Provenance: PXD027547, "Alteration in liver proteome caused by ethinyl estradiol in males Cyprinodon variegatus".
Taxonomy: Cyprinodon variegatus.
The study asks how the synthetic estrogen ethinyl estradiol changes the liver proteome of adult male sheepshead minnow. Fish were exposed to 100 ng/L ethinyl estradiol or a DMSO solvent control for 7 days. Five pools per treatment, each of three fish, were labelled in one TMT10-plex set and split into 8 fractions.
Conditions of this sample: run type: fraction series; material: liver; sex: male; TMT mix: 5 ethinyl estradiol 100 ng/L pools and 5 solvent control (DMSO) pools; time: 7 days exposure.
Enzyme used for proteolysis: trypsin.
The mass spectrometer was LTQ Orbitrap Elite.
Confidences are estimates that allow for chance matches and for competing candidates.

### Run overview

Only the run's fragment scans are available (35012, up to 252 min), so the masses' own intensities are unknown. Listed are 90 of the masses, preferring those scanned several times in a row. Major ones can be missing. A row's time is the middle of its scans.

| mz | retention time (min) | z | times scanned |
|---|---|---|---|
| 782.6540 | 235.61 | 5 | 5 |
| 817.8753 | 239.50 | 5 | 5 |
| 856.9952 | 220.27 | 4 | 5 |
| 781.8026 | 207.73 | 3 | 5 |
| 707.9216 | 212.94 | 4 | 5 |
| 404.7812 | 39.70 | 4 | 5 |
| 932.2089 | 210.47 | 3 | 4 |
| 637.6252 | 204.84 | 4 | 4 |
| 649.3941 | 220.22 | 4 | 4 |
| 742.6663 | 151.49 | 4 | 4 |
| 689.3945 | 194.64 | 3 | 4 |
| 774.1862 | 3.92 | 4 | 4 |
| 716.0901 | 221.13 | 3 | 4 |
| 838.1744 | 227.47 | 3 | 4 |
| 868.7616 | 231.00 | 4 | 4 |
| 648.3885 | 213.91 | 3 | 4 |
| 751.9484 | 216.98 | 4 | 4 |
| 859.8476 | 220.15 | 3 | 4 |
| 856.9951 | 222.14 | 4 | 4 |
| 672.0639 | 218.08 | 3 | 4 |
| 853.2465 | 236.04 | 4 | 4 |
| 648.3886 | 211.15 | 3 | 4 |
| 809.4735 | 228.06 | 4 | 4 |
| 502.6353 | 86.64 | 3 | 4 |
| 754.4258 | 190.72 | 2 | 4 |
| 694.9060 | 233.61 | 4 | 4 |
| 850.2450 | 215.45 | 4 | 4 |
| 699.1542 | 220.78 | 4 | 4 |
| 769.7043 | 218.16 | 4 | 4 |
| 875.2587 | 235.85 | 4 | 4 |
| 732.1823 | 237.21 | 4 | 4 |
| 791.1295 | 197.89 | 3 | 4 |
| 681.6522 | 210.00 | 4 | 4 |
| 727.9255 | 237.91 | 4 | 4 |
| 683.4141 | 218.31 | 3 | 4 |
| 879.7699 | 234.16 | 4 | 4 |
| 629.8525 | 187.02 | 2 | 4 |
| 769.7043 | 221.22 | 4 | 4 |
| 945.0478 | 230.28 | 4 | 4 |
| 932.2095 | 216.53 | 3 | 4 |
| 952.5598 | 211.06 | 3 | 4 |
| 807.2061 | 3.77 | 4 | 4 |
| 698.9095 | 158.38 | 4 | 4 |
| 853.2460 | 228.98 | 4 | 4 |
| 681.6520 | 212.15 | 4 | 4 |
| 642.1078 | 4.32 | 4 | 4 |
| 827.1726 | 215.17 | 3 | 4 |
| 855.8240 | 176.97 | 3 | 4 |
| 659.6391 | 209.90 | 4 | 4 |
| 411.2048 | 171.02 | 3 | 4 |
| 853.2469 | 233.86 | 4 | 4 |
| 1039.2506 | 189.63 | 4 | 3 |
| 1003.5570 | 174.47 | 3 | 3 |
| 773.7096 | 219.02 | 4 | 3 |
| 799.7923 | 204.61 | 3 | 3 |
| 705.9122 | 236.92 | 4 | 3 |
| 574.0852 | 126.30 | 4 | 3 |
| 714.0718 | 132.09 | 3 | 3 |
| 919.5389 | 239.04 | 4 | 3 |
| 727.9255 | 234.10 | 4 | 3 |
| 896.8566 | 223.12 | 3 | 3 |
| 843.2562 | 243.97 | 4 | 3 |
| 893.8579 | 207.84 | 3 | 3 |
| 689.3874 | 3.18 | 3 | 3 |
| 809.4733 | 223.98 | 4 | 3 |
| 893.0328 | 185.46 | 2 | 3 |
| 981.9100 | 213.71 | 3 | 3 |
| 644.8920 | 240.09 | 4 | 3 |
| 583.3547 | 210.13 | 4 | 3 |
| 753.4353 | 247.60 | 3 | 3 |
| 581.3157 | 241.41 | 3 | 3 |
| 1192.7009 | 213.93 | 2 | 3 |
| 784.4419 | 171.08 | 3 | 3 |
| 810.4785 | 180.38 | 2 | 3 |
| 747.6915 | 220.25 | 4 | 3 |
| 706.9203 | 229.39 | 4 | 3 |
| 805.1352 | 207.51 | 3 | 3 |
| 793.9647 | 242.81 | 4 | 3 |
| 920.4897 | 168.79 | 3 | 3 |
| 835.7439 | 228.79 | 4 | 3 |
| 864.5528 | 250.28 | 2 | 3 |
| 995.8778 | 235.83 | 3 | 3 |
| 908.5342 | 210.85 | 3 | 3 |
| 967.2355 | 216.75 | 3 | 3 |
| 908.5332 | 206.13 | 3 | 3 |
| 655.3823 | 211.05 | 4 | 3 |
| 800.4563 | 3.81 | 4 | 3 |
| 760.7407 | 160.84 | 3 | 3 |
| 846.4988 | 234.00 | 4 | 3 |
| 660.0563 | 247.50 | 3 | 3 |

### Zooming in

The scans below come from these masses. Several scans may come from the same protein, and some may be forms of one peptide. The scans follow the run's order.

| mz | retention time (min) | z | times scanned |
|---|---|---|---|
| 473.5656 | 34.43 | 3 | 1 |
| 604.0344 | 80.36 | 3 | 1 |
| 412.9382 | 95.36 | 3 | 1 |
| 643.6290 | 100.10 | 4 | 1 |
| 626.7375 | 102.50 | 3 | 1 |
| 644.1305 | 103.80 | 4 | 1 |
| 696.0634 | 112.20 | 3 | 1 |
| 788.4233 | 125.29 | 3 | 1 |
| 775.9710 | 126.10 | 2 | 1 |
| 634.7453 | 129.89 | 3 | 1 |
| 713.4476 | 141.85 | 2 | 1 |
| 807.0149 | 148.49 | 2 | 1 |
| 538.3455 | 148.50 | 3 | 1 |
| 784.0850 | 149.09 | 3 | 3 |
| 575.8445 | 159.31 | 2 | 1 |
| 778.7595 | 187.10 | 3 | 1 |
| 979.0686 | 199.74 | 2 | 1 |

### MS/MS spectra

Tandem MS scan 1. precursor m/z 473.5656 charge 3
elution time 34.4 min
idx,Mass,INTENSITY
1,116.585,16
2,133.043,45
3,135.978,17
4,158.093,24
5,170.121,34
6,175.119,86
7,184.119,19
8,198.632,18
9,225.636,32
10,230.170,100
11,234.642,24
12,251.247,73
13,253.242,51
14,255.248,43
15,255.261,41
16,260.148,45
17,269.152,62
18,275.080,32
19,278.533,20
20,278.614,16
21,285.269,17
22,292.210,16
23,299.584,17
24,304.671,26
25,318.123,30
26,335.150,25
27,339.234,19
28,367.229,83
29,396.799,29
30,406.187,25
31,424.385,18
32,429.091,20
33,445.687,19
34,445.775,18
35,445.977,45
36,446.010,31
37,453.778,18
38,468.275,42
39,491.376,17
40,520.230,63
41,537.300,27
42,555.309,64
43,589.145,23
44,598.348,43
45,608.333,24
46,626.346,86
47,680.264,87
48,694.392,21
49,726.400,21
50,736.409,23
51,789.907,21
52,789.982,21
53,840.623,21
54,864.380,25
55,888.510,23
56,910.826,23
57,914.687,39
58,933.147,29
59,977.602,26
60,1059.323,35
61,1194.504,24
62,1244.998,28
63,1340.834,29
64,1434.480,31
Call: (+229.16)-HTSALC(+57.02)NAC(+57.02)R, 0.99
Annotated peaks:
- 175.12: y1
- 335.15: y2
- 406.19: y3
- 520.23: y4
- 680.26: y5
- 864.38: y7
- 367.23: b1
- 184.12: b1(2+)
- 468.28: b2
- 234.64: b2(2+)
- 555.31: b3
- 626.35: b4
- 158.09: y1-NH3
- 318.12: y2-NH3
- 225.64: b2-H2O(2+)
- 537.30: b3-H2O
- 269.15: b3-H2O(2+)
- 608.33: b4-H2O
- 304.67: b4-H2O(2+)
- 339.23: a1
- 598.35: a4
- 275.08: internal-C(+57.02)N
- 133.04: C(cam) immonium
- 230.17: tag ion

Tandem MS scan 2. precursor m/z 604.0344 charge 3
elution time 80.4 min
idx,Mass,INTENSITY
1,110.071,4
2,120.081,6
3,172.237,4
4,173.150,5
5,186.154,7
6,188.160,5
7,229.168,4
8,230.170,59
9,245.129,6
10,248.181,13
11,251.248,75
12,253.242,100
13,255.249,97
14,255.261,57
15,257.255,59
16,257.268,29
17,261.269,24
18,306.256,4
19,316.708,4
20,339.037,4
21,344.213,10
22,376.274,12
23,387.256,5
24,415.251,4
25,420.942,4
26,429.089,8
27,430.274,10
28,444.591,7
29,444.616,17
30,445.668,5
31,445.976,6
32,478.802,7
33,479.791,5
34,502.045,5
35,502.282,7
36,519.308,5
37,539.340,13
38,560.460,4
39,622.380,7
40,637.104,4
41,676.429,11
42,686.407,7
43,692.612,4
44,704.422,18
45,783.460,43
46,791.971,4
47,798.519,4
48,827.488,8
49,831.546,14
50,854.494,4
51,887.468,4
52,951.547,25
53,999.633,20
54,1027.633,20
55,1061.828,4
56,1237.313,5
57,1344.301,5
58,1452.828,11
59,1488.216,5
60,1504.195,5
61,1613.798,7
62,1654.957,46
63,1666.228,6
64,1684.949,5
Call: (+229.16)-NASK(+229.16)PAPFYK(+229.16), 0.99
Annotated peaks:
- 376.27: y1
- 539.34: y2
- 686.41: y3
- 783.46: y4
- 854.49: y5
- 951.55: y6
- 344.21: b1
- 415.25: b2
- 502.28: b3
- 430.27: b4(2+)
- 478.80: b5(2+)
- 1027.63: b6
- 387.26: a2
- 999.63: a6
- 120.08: F immonium
- 230.17: tag ion

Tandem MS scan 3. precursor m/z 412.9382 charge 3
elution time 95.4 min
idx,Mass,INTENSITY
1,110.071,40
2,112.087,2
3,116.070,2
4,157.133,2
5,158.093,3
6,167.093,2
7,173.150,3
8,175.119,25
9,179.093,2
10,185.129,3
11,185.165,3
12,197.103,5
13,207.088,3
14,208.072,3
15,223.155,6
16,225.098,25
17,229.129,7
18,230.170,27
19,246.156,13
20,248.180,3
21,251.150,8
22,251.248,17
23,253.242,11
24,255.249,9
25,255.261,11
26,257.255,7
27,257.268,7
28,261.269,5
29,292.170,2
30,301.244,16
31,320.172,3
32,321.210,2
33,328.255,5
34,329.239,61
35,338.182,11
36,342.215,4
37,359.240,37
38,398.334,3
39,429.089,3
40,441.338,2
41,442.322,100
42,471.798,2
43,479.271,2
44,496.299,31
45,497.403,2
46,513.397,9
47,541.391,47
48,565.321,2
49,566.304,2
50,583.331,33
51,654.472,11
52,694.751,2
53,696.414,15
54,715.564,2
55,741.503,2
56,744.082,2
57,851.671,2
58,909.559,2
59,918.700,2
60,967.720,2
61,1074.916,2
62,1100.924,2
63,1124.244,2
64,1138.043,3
Call: (+229.16)-VLVLSHLAR, 0.99
Annotated peaks:
- 175.12: y1
- 246.16: y2
- 359.24: y3
- 496.30: y4
- 583.33: y5
- 292.17: y5(2+)
- 696.41: y6
- 329.24: b1
- 442.32: b2
- 541.39: b3
- 654.47: b4
- 741.50: b5
- 158.09: y1-NH3
- 229.13: y2-NH3
- 342.22: y3-NH3
- 479.27: y4-NH3
- 565.32: y5-H2O
- 566.30: y5-NH3
- 301.24: a1
- 513.40: a3
- 157.13: internal-LA-CO
- 185.13: internal-LA
- 197.10: internal-SH-CO
- 207.09: internal-SH-H2O
- 223.16: internal-HL-CO
- 225.10: internal-SH
- 251.15: internal-HL
- 320.17: internal-LSH-H2O
- 338.18: internal-LSH
- 110.07: H immonium
- 112.09: R-NH3 immonium
- 230.17: tag ion

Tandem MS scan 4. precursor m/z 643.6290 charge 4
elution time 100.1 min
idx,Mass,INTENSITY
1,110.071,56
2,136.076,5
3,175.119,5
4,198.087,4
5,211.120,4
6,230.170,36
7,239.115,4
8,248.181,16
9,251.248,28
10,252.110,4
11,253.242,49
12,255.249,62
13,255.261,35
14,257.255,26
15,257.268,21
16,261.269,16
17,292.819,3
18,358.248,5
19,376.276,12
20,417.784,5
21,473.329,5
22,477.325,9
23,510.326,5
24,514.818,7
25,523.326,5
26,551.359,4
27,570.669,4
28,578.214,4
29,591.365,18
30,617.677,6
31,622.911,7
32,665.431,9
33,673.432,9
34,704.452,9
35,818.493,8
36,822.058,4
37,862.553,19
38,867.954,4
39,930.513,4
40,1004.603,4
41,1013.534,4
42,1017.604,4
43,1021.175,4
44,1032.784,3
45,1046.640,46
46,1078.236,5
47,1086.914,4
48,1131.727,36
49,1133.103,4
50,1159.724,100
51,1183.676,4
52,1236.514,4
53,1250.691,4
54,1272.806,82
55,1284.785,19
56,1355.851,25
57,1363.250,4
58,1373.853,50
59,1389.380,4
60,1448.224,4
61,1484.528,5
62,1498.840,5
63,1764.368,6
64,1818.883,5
Call: (+229.16)-AGK(+229.16)FPSLLTHNENLNTK(+229.16), 0.99
Annotated peaks:
- 376.28: y1
- 477.33: y2
- 591.37: y3
- 704.45: y4
- 818.49: y5
- 358.25: b3(2+)
- 862.55: b4
- 1046.64: b6
- 1159.72: b7
- 1272.81: b8
- 1373.85: b9
- 930.51: y6-NH3
- 514.82: b6-H2O(2+)
- 1355.85: b9-H2O
- 1131.73: a7
- 211.12: internal-TH-CO
- 239.12: internal-TH
- 252.11: internal-HN
- 110.07: H immonium
- 230.17: tag ion

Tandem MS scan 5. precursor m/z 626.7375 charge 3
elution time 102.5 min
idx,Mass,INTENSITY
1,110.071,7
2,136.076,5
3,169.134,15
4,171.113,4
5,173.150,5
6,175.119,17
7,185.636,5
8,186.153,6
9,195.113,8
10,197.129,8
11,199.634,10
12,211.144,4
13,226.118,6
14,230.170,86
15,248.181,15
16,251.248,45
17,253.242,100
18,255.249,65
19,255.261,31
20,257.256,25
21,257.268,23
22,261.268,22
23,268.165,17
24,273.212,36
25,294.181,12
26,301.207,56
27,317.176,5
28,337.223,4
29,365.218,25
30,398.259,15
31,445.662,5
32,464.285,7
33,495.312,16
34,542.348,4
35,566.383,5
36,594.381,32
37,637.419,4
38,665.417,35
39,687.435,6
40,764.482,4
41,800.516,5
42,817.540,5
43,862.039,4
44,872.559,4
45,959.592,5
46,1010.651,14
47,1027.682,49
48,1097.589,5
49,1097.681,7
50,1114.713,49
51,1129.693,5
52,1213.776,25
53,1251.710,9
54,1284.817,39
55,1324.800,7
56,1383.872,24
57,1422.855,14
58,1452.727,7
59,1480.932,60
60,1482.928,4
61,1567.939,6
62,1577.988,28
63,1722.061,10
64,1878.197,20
Call: (+229.16)-APPVAVSPLIK(+229.16)TAR, 0.99
Annotated peaks:
- 175.12: y1
- 817.54: y5
- 1027.68: y7
- 1114.71: y8
- 1213.78: y9
- 1284.82: y10
- 1383.87: y11
- 1480.93: y12
- 1577.99: y13
- 301.21: b1
- 398.26: b2
- 495.31: b3
- 594.38: b4
- 665.42: b5
- 764.48: b6
- 687.44: y4-NH3
- 800.52: y5-NH3
- 1010.65: y7-NH3
- 1097.68: y8-NH3
- 273.21: a1
- 566.38: a4
- 637.42: a5
- 1878.20: prec
- 169.13: internal-PV-CO
- 171.11: internal-VA
- 195.11: internal-PP
- 197.13: internal-PV
- 211.14: internal-PL
- 268.17: internal-PVA
- 294.18: internal-PPV
- 365.22: internal-PPVA
- 464.29: internal-PPVAV
- 230.17: tag ion

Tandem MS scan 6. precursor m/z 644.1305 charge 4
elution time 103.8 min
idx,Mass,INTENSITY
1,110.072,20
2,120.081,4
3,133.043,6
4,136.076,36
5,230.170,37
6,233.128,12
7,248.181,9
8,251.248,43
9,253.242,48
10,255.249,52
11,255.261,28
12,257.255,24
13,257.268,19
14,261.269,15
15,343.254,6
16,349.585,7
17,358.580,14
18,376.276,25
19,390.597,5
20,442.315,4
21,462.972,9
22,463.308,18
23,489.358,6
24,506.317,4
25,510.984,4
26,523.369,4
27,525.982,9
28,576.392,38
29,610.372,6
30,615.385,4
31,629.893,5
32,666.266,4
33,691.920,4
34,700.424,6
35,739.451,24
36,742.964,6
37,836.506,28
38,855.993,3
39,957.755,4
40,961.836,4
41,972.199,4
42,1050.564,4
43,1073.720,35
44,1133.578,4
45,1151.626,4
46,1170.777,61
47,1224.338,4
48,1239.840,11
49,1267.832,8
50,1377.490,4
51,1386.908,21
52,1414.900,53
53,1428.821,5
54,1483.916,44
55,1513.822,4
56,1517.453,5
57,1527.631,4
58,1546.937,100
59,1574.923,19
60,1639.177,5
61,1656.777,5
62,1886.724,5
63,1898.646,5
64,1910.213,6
Call: (+229.16)-K(+229.16)K(+229.16)EPPFC(+57.02)YPYSLK(+229.16), 0.99
Annotated peaks:
- 376.28: y1
- 489.36: y2
- 576.39: y3
- 739.45: y4
- 836.51: y5
- 1073.72: b3
- 358.58: b3(3+)
- 1170.78: b4
- 1267.83: b5
- 1414.90: b6
- 1574.92: b7
- 1239.84: a5
- 1386.91: a6
- 1546.94: a7
- 120.08: F immonium
- 133.04: C(cam) immonium
- 136.08: Y immonium
- 230.17: tag ion

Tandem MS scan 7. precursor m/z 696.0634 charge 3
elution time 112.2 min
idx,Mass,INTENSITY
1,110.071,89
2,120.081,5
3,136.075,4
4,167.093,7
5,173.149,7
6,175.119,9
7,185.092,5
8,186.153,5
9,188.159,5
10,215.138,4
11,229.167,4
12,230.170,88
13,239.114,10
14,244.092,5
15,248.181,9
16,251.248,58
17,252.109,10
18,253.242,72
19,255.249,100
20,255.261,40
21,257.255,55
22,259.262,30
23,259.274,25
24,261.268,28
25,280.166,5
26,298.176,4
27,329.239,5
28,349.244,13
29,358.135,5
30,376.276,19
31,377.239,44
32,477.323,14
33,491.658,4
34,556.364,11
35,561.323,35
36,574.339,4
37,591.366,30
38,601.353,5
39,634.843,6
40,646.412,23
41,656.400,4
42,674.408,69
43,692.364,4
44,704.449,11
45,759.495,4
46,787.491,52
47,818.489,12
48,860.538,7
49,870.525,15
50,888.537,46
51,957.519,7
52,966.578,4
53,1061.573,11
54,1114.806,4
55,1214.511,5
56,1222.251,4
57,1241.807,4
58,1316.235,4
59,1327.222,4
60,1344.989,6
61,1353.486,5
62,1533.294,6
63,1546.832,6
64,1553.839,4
Against scan 4, this peptide measures about 485.32 Da lighter. Shared peaks include that scan's y1, y2, y3, y4 and y5. Shifted by that mass: that scan's b4 to 377.24 (b1 here), b6 to 561.32 (b3 here), b7 to 674.41 (b4 here), b8 to 787.49 (b5 here), b9 to 888.54 (b6 here).
Call: (+229.16)-FPSLLTHNENLNTK(+229.16), 0.99
Annotated peaks:
- 376.28: y1
- 477.32: y2
- 591.37: y3
- 704.45: y4
- 818.49: y5
- 1061.57: y7
- 377.24: b1
- 561.32: b3
- 674.41: b4
- 787.49: b5
- 888.54: b6
- 634.84: b9(2+)
- 574.34: y3-NH3
- 656.40: b4-H2O
- 870.53: b6-H2O
- 349.24: a1
- 646.41: a4
- 759.50: a5
- 860.54: a6
- 280.17: internal-PSL-H2O
- 298.18: internal-PSL
- 358.14: internal-NEN
- 110.07: H immonium
- 120.08: F immonium
- 230.17: tag ion

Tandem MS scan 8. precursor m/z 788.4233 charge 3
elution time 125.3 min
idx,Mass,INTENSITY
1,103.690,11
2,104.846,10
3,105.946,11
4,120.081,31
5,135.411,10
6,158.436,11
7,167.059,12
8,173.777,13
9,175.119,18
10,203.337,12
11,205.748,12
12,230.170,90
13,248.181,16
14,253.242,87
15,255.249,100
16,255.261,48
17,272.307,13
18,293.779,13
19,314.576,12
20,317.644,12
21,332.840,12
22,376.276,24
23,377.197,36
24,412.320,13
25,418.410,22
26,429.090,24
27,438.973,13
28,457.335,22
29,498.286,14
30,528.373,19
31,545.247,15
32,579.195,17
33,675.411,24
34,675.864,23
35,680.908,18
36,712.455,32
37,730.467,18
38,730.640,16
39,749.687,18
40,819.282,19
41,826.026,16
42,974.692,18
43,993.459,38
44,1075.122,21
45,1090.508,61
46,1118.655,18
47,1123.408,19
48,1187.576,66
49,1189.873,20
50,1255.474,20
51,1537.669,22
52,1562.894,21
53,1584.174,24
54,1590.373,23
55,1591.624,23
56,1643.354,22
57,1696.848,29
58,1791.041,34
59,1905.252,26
Call: (+229.16)-KVATTLFGEPPSATIEDAMR, 0.45; alternatively K(+229.16)VATTLFGEPPSATIEDAMR, 0.45
Annotated peaks under the best match:
- 175.12: y1
- 377.20: y3
- 1187.58: y11
- 457.34: b2
- 528.37: b3
- 730.47: b5
- 712.46: b5-H2O
- 120.08: F immonium
- 230.17: tag ion

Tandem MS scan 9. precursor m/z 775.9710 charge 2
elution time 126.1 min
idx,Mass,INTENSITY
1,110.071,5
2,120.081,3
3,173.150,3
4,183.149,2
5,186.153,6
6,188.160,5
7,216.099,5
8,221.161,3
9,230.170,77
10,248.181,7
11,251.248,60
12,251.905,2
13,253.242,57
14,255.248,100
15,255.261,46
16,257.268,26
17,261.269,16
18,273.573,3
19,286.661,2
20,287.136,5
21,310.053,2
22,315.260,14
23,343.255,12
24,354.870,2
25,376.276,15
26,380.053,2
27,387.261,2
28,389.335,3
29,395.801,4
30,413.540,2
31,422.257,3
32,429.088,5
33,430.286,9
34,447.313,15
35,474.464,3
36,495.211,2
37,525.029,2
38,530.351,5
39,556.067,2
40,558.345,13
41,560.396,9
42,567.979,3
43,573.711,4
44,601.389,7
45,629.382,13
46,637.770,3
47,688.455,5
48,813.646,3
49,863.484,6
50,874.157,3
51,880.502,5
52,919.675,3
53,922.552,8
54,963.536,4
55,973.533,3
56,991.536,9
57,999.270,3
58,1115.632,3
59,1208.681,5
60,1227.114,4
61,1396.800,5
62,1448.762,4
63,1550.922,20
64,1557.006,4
Call: (+229.16)-LSQAFSQLAK(+229.16), 0.99
Annotated peaks:
- 376.28: y1
- 447.31: y2
- 560.40: y3
- 688.46: y4
- 922.55: y6
- 1208.68: y9
- 343.26: b1
- 430.29: b2
- 558.35: b3
- 629.38: b4
- 863.48: b6
- 991.54: b7
- 973.53: b7-H2O
- 315.26: a1
- 530.35: a3
- 601.39: a4
- 1550.92: prec
- 287.14: internal-SQA
- 120.08: F immonium
- 230.17: tag ion

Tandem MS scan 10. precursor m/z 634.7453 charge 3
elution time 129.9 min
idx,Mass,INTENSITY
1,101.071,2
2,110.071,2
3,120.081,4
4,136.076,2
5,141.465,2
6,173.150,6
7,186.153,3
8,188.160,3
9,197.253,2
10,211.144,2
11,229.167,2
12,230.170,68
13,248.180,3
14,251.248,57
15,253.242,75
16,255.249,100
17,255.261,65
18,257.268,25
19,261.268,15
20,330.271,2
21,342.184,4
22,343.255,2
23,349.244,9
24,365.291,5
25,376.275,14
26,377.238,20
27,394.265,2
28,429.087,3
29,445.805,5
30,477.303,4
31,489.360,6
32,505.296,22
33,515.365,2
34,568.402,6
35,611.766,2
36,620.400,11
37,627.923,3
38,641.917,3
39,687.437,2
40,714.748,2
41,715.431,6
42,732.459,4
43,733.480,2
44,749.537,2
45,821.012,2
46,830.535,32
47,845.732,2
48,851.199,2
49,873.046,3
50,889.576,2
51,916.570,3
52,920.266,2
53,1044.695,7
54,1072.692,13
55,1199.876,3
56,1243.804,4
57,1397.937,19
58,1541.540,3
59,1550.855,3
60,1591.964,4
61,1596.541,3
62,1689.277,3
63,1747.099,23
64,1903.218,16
Call: (+229.16)-FQPLK(+229.16)PIMLK(+229.16), 0.99
Annotated peaks:
- 376.28: y1
- 489.36: y2
- 620.40: y3
- 733.48: y4
- 830.54: y5
- 1397.94: y8
- 377.24: b1
- 505.30: b2
- 715.43: b4
- 1072.69: b5
- 641.92: b7(2+)
- 349.24: a1
- 477.30: a2
- 687.44: a4
- 1044.70: a5
- 342.18: internal-PIM
- 568.40: internal-PLK(+229.16)
- 101.07: Q immonium
- 120.08: F immonium
- 230.17: tag ion

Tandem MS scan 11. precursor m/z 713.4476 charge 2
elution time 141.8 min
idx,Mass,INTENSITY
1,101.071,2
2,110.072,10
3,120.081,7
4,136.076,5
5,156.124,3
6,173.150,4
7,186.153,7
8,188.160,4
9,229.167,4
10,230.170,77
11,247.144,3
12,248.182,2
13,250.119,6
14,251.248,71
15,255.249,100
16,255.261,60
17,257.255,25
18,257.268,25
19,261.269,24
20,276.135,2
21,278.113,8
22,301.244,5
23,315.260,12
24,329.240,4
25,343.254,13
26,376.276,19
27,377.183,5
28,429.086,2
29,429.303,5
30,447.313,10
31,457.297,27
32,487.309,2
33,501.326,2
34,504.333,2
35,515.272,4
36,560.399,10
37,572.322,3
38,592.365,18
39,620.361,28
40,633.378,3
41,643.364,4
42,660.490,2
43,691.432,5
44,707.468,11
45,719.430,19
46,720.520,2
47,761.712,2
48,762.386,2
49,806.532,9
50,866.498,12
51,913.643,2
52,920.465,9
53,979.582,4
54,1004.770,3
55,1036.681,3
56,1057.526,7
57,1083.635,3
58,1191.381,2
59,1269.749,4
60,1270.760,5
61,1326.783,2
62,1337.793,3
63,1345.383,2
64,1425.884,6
Call: (+229.16)-LNYVFLAK(+229.16), 0.99
Annotated peaks:
- 376.28: y1
- 447.31: y2
- 560.40: y3
- 707.47: y4
- 806.53: y5
- 1083.64: y7
- 343.25: b1
- 457.30: b2
- 620.36: b3
- 719.43: b4
- 866.50: b5
- 979.58: b6
- 315.26: a1
- 429.30: a2
- 592.37: a3
- 691.43: a4
- 1425.88: prec
- 377.18: internal-NYV
- 120.08: F immonium
- 136.08: Y immonium
- 230.17: tag ion

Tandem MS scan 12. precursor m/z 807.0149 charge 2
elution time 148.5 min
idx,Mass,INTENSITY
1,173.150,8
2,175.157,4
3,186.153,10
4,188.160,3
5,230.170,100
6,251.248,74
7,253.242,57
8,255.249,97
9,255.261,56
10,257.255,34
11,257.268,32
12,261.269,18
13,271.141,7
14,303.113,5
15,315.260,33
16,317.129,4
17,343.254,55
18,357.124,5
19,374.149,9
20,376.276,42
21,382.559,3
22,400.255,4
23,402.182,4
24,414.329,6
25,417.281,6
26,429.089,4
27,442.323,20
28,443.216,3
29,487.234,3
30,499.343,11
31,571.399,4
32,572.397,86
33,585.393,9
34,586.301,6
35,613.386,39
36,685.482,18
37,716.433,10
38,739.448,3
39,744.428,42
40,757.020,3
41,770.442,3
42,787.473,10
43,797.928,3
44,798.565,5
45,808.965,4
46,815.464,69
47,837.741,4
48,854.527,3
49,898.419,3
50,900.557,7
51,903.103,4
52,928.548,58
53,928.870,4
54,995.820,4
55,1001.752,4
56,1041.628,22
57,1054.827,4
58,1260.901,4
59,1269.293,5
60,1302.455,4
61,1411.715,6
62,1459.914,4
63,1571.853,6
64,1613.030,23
Call: (+229.16)-LVGNMALLPVK(+229.16), 0.99
Annotated peaks:
- 376.28: y1
- 572.40: y3
- 685.48: y4
- 798.57: y5
- 343.25: b1
- 442.32: b2
- 499.34: b3
- 613.39: b4
- 744.43: b5
- 815.46: b6
- 928.55: b7
- 1041.63: b8
- 315.26: a1
- 414.33: a2
- 585.39: a4
- 716.43: a5
- 787.47: a6
- 900.56: a7
- 1613.03: prec
- 271.14: internal-VGN
- 303.11: internal-GNM
- 317.13: internal-NMA
- 374.15: internal-GNMA
- 402.18: internal-VGNM
- 230.17: tag ion

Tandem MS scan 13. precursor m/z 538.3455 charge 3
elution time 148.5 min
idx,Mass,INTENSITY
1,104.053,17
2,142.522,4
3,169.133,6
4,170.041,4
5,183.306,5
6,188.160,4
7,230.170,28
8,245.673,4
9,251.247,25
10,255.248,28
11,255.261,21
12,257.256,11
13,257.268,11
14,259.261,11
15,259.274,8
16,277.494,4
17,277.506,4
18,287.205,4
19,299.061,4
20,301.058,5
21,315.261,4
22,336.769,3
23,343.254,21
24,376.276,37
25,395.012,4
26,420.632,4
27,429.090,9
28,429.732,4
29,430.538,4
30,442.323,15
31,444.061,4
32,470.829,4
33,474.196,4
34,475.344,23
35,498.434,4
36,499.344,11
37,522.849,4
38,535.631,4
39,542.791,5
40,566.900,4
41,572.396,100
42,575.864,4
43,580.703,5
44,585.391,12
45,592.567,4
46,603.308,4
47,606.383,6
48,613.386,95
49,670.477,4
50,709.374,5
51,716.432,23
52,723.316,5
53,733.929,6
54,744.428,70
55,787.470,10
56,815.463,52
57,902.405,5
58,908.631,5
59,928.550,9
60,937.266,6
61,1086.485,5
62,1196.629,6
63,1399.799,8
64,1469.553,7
Same neutral mass as scan 12, at another charge and at about the same time. Shared peaks include scan 12's b2, b3, b4, b5, b6, b7, y1 and y3.
Call: (+229.16)-LVGNMALLPVK(+229.16), 0.99
Annotated peaks:
- 376.28: y1
- 475.34: y2
- 572.40: y3
- 343.25: b1
- 442.32: b2
- 499.34: b3
- 613.39: b4
- 744.43: b5
- 815.46: b6
- 928.55: b7
- 315.26: a1
- 585.39: a4
- 716.43: a5
- 787.47: a6
- 104.05: M immonium
- 230.17: tag ion

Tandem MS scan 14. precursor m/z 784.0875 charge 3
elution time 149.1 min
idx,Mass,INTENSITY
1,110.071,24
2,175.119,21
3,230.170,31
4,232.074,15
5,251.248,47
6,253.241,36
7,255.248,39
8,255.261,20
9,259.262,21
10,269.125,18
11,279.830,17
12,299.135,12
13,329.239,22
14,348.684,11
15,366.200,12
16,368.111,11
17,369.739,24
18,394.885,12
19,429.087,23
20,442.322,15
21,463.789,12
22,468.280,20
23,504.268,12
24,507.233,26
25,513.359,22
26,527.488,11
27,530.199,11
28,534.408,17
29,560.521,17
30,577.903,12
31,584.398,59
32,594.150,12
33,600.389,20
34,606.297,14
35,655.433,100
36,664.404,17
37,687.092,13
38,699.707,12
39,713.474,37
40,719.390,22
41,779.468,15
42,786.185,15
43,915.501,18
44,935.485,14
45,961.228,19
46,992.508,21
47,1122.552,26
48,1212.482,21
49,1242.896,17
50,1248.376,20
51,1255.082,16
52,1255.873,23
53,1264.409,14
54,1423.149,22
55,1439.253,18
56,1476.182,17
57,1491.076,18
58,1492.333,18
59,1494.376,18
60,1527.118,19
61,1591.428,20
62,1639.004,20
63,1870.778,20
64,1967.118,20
Call: (+229.16)-VIAAATQC(+57.02)ALSTSQLVAC(+57.02)TR, 0.99
Annotated peaks:
- 175.12: y1
- 507.23: y4
- 606.30: y5
- 719.39: y6
- 1122.55: y10
- 329.24: b1
- 442.32: b2
- 513.36: b3
- 584.40: b4
- 655.43: b5
- 230.17: tag ion

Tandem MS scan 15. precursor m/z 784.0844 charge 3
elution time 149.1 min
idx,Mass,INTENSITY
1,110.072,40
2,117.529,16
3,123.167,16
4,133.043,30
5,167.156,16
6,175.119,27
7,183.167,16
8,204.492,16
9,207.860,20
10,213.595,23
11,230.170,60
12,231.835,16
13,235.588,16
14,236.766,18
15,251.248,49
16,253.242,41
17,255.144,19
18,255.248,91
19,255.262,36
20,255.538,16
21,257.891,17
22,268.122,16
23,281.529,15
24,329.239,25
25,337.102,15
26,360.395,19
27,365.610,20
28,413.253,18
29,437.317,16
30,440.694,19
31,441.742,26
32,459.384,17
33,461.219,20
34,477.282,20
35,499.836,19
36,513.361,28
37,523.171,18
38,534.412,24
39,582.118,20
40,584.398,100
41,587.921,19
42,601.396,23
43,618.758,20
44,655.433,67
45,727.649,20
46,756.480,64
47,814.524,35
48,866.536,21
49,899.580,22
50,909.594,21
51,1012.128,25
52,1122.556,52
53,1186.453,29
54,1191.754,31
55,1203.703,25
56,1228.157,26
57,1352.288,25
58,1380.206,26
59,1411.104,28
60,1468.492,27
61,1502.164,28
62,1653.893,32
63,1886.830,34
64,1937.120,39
The same precursor as scan 14 and at about the same time. Shared peaks include that scan's b1, b3, b4, b5, y1 and y10.
Call: (+229.16)-VIAAATQC(+57.02)ALSTSQLVAC(+57.02)TR, 0.90
Annotated peaks:
- 175.12: y1
- 1122.56: y10
- 329.24: b1
- 513.36: b3
- 584.40: b4
- 655.43: b5
- 756.48: b6
- 866.54: b7-H2O
- 133.04: C(cam) immonium
- 230.17: tag ion

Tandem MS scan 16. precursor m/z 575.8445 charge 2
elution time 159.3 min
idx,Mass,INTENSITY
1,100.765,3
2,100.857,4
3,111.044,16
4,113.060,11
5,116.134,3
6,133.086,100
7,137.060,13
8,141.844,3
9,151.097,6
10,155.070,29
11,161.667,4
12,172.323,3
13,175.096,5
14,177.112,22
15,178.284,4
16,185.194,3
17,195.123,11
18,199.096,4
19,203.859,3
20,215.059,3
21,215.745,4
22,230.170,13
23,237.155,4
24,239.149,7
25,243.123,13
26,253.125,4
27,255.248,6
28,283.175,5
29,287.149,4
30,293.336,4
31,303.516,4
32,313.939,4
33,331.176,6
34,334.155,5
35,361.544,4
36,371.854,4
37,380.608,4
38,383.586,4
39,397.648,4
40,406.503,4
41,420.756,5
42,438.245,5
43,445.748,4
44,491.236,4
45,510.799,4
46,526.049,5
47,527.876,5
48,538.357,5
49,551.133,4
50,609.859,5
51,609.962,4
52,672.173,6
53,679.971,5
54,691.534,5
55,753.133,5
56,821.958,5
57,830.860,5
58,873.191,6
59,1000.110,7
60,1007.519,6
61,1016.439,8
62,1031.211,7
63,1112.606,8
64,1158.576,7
Call: none found

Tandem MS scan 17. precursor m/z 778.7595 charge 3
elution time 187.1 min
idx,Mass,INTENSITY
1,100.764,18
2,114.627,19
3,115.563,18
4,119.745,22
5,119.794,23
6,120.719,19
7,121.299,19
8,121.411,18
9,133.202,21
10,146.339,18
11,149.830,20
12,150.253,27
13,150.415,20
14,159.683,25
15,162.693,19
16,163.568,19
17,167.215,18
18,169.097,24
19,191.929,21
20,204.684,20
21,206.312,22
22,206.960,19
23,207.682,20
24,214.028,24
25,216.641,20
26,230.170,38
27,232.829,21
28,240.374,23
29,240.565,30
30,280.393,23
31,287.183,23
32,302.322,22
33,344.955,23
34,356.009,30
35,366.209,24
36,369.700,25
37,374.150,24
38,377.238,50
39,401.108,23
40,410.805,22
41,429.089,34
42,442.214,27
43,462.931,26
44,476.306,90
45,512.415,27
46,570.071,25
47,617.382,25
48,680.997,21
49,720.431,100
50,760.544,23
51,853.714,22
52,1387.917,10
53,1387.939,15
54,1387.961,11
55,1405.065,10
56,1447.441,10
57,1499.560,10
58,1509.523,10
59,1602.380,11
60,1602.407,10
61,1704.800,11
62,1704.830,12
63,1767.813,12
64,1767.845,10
Call: (+229.16)-FVPFPAVASANIC(+57.02)NVVLMR, 0.90
Annotated peaks:
- 617.38: y5
- 366.21: y6(2+)
- 377.24: b1
- 476.31: b2
- 720.43: b4
- 230.17: tag ion

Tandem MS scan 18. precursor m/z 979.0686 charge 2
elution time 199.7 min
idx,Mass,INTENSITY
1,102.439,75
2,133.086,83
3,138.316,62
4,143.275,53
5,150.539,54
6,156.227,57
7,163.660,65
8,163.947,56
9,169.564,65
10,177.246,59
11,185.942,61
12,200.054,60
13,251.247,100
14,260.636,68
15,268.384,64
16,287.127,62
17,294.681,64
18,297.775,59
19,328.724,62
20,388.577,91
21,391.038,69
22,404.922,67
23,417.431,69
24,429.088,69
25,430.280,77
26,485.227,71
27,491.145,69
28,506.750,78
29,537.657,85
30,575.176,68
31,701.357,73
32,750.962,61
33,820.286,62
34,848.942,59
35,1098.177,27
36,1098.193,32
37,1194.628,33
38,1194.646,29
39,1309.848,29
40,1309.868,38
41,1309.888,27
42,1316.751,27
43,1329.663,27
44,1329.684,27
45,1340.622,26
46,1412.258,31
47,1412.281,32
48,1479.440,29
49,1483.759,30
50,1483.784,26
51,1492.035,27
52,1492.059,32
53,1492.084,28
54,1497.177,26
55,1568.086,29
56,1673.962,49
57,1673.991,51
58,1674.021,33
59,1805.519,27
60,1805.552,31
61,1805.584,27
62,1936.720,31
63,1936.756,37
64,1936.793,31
Call: no confident match

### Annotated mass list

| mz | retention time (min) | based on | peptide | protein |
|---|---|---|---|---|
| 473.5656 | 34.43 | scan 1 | (+229.16)-HTSALC(+57.02)NAC(+57.02)R | Talin 1 (A0A3Q2DFV7) |
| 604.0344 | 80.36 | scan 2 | (+229.16)-NASK(+229.16)PAPFYK(+229.16) | Sidoreflexin (A0A3Q2D0X1) |
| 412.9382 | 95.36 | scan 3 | (+229.16)-VLVLSHLAR | SEC63 homolog, protein translocation regulator (A0A3Q2DEI2) |
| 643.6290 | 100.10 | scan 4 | (+229.16)-AGK(+229.16)FPSLLTHNENLNTK(+229.16) | Ribosomal protein (A0A3Q2CH23) |
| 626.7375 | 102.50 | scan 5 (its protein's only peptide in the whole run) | (+229.16)-APPVAVSPLIK(+229.16)TAR | ATP synthase F(0) complex subunit e, mitochondrial (A0A3Q2D0U3) (rests on one peptide) |
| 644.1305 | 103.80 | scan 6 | (+229.16)-K(+229.16)K(+229.16)EPPFC(+57.02)YPYSLK(+229.16) | SEC63 homolog, protein translocation regulator (A0A3Q2DEI2) |
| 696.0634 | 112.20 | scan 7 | (+229.16)-FPSLLTHNENLNTK(+229.16) | Ribosomal protein (A0A3Q2CH23) |
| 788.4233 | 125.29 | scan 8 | (+229.16)-KVATTLFGEPPSATIEDAMR (site uncertain) | Regulator of microtubule dynamics protein 2 (A0A3Q2CHB8) |
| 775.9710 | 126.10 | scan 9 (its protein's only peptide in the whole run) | (+229.16)-LSQAFSQLAK(+229.16) | Phosphoacetylglucosamine mutase (A0A3Q2CJQ5) (rests on one peptide) |
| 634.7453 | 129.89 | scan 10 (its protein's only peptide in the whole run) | (+229.16)-FQPLK(+229.16)PIMLK(+229.16) | unspecific monooxygenase (A0A3Q2CTM9) (rests on one peptide) |
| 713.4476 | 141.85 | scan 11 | (+229.16)-LNYVFLAK(+229.16) | Regulator of microtubule dynamics protein 2 (A0A3Q2CHB8) |
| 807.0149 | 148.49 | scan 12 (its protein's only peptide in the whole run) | (+229.16)-LVGNMALLPVK(+229.16) | Actin-related protein 2/3 complex subunit 3 (A0A3Q2DMU1) (rests on one peptide) |
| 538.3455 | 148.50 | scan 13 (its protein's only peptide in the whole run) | (+229.16)-LVGNMALLPVK(+229.16) | Actin-related protein 2/3 complex subunit 3 (A0A3Q2DMU1) (rests on one peptide) |
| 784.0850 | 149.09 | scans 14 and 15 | (+229.16)-VIAAATQC(+57.02)ALSTSQLVAC(+57.02)TR | Talin 1 (A0A3Q2DFV7) |
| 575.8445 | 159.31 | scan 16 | unknown | - |
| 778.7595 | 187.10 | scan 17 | (+229.16)-FVPFPAVASANIC(+57.02)NVVLMR | Sidoreflexin (A0A3Q2D0X1) |
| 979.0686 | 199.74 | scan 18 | unknown | - |

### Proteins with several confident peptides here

- Scans 1, 14 and 15: 2 peptides of Talin 1 (A0A3Q2DFV7). These scans cover residues 627-646 and 1425-1434 of its 2232 residues.
- Scans 2 and 17: 2 peptides of Sidoreflexin (A0A3Q2D0X1). These scans cover residues 135-144 and 184-202 of its 322 residues.
- Scans 3 and 6: 2 peptides of SEC63 homolog, protein translocation regulator (A0A3Q2DEI2). These scans cover residues 29-41 and 44-52 of its 492 residues.
- Scans 4 and 7: 2 peptides of Ribosomal protein (A0A3Q2CH23). These scans cover residues 130-146 of its 216 residues.
- Scans 8 and 11: 2 peptides of Regulator of microtubule dynamics protein 2 (A0A3Q2CHB8). These scans cover residues 355-374 and 389-396 of its 438 residues.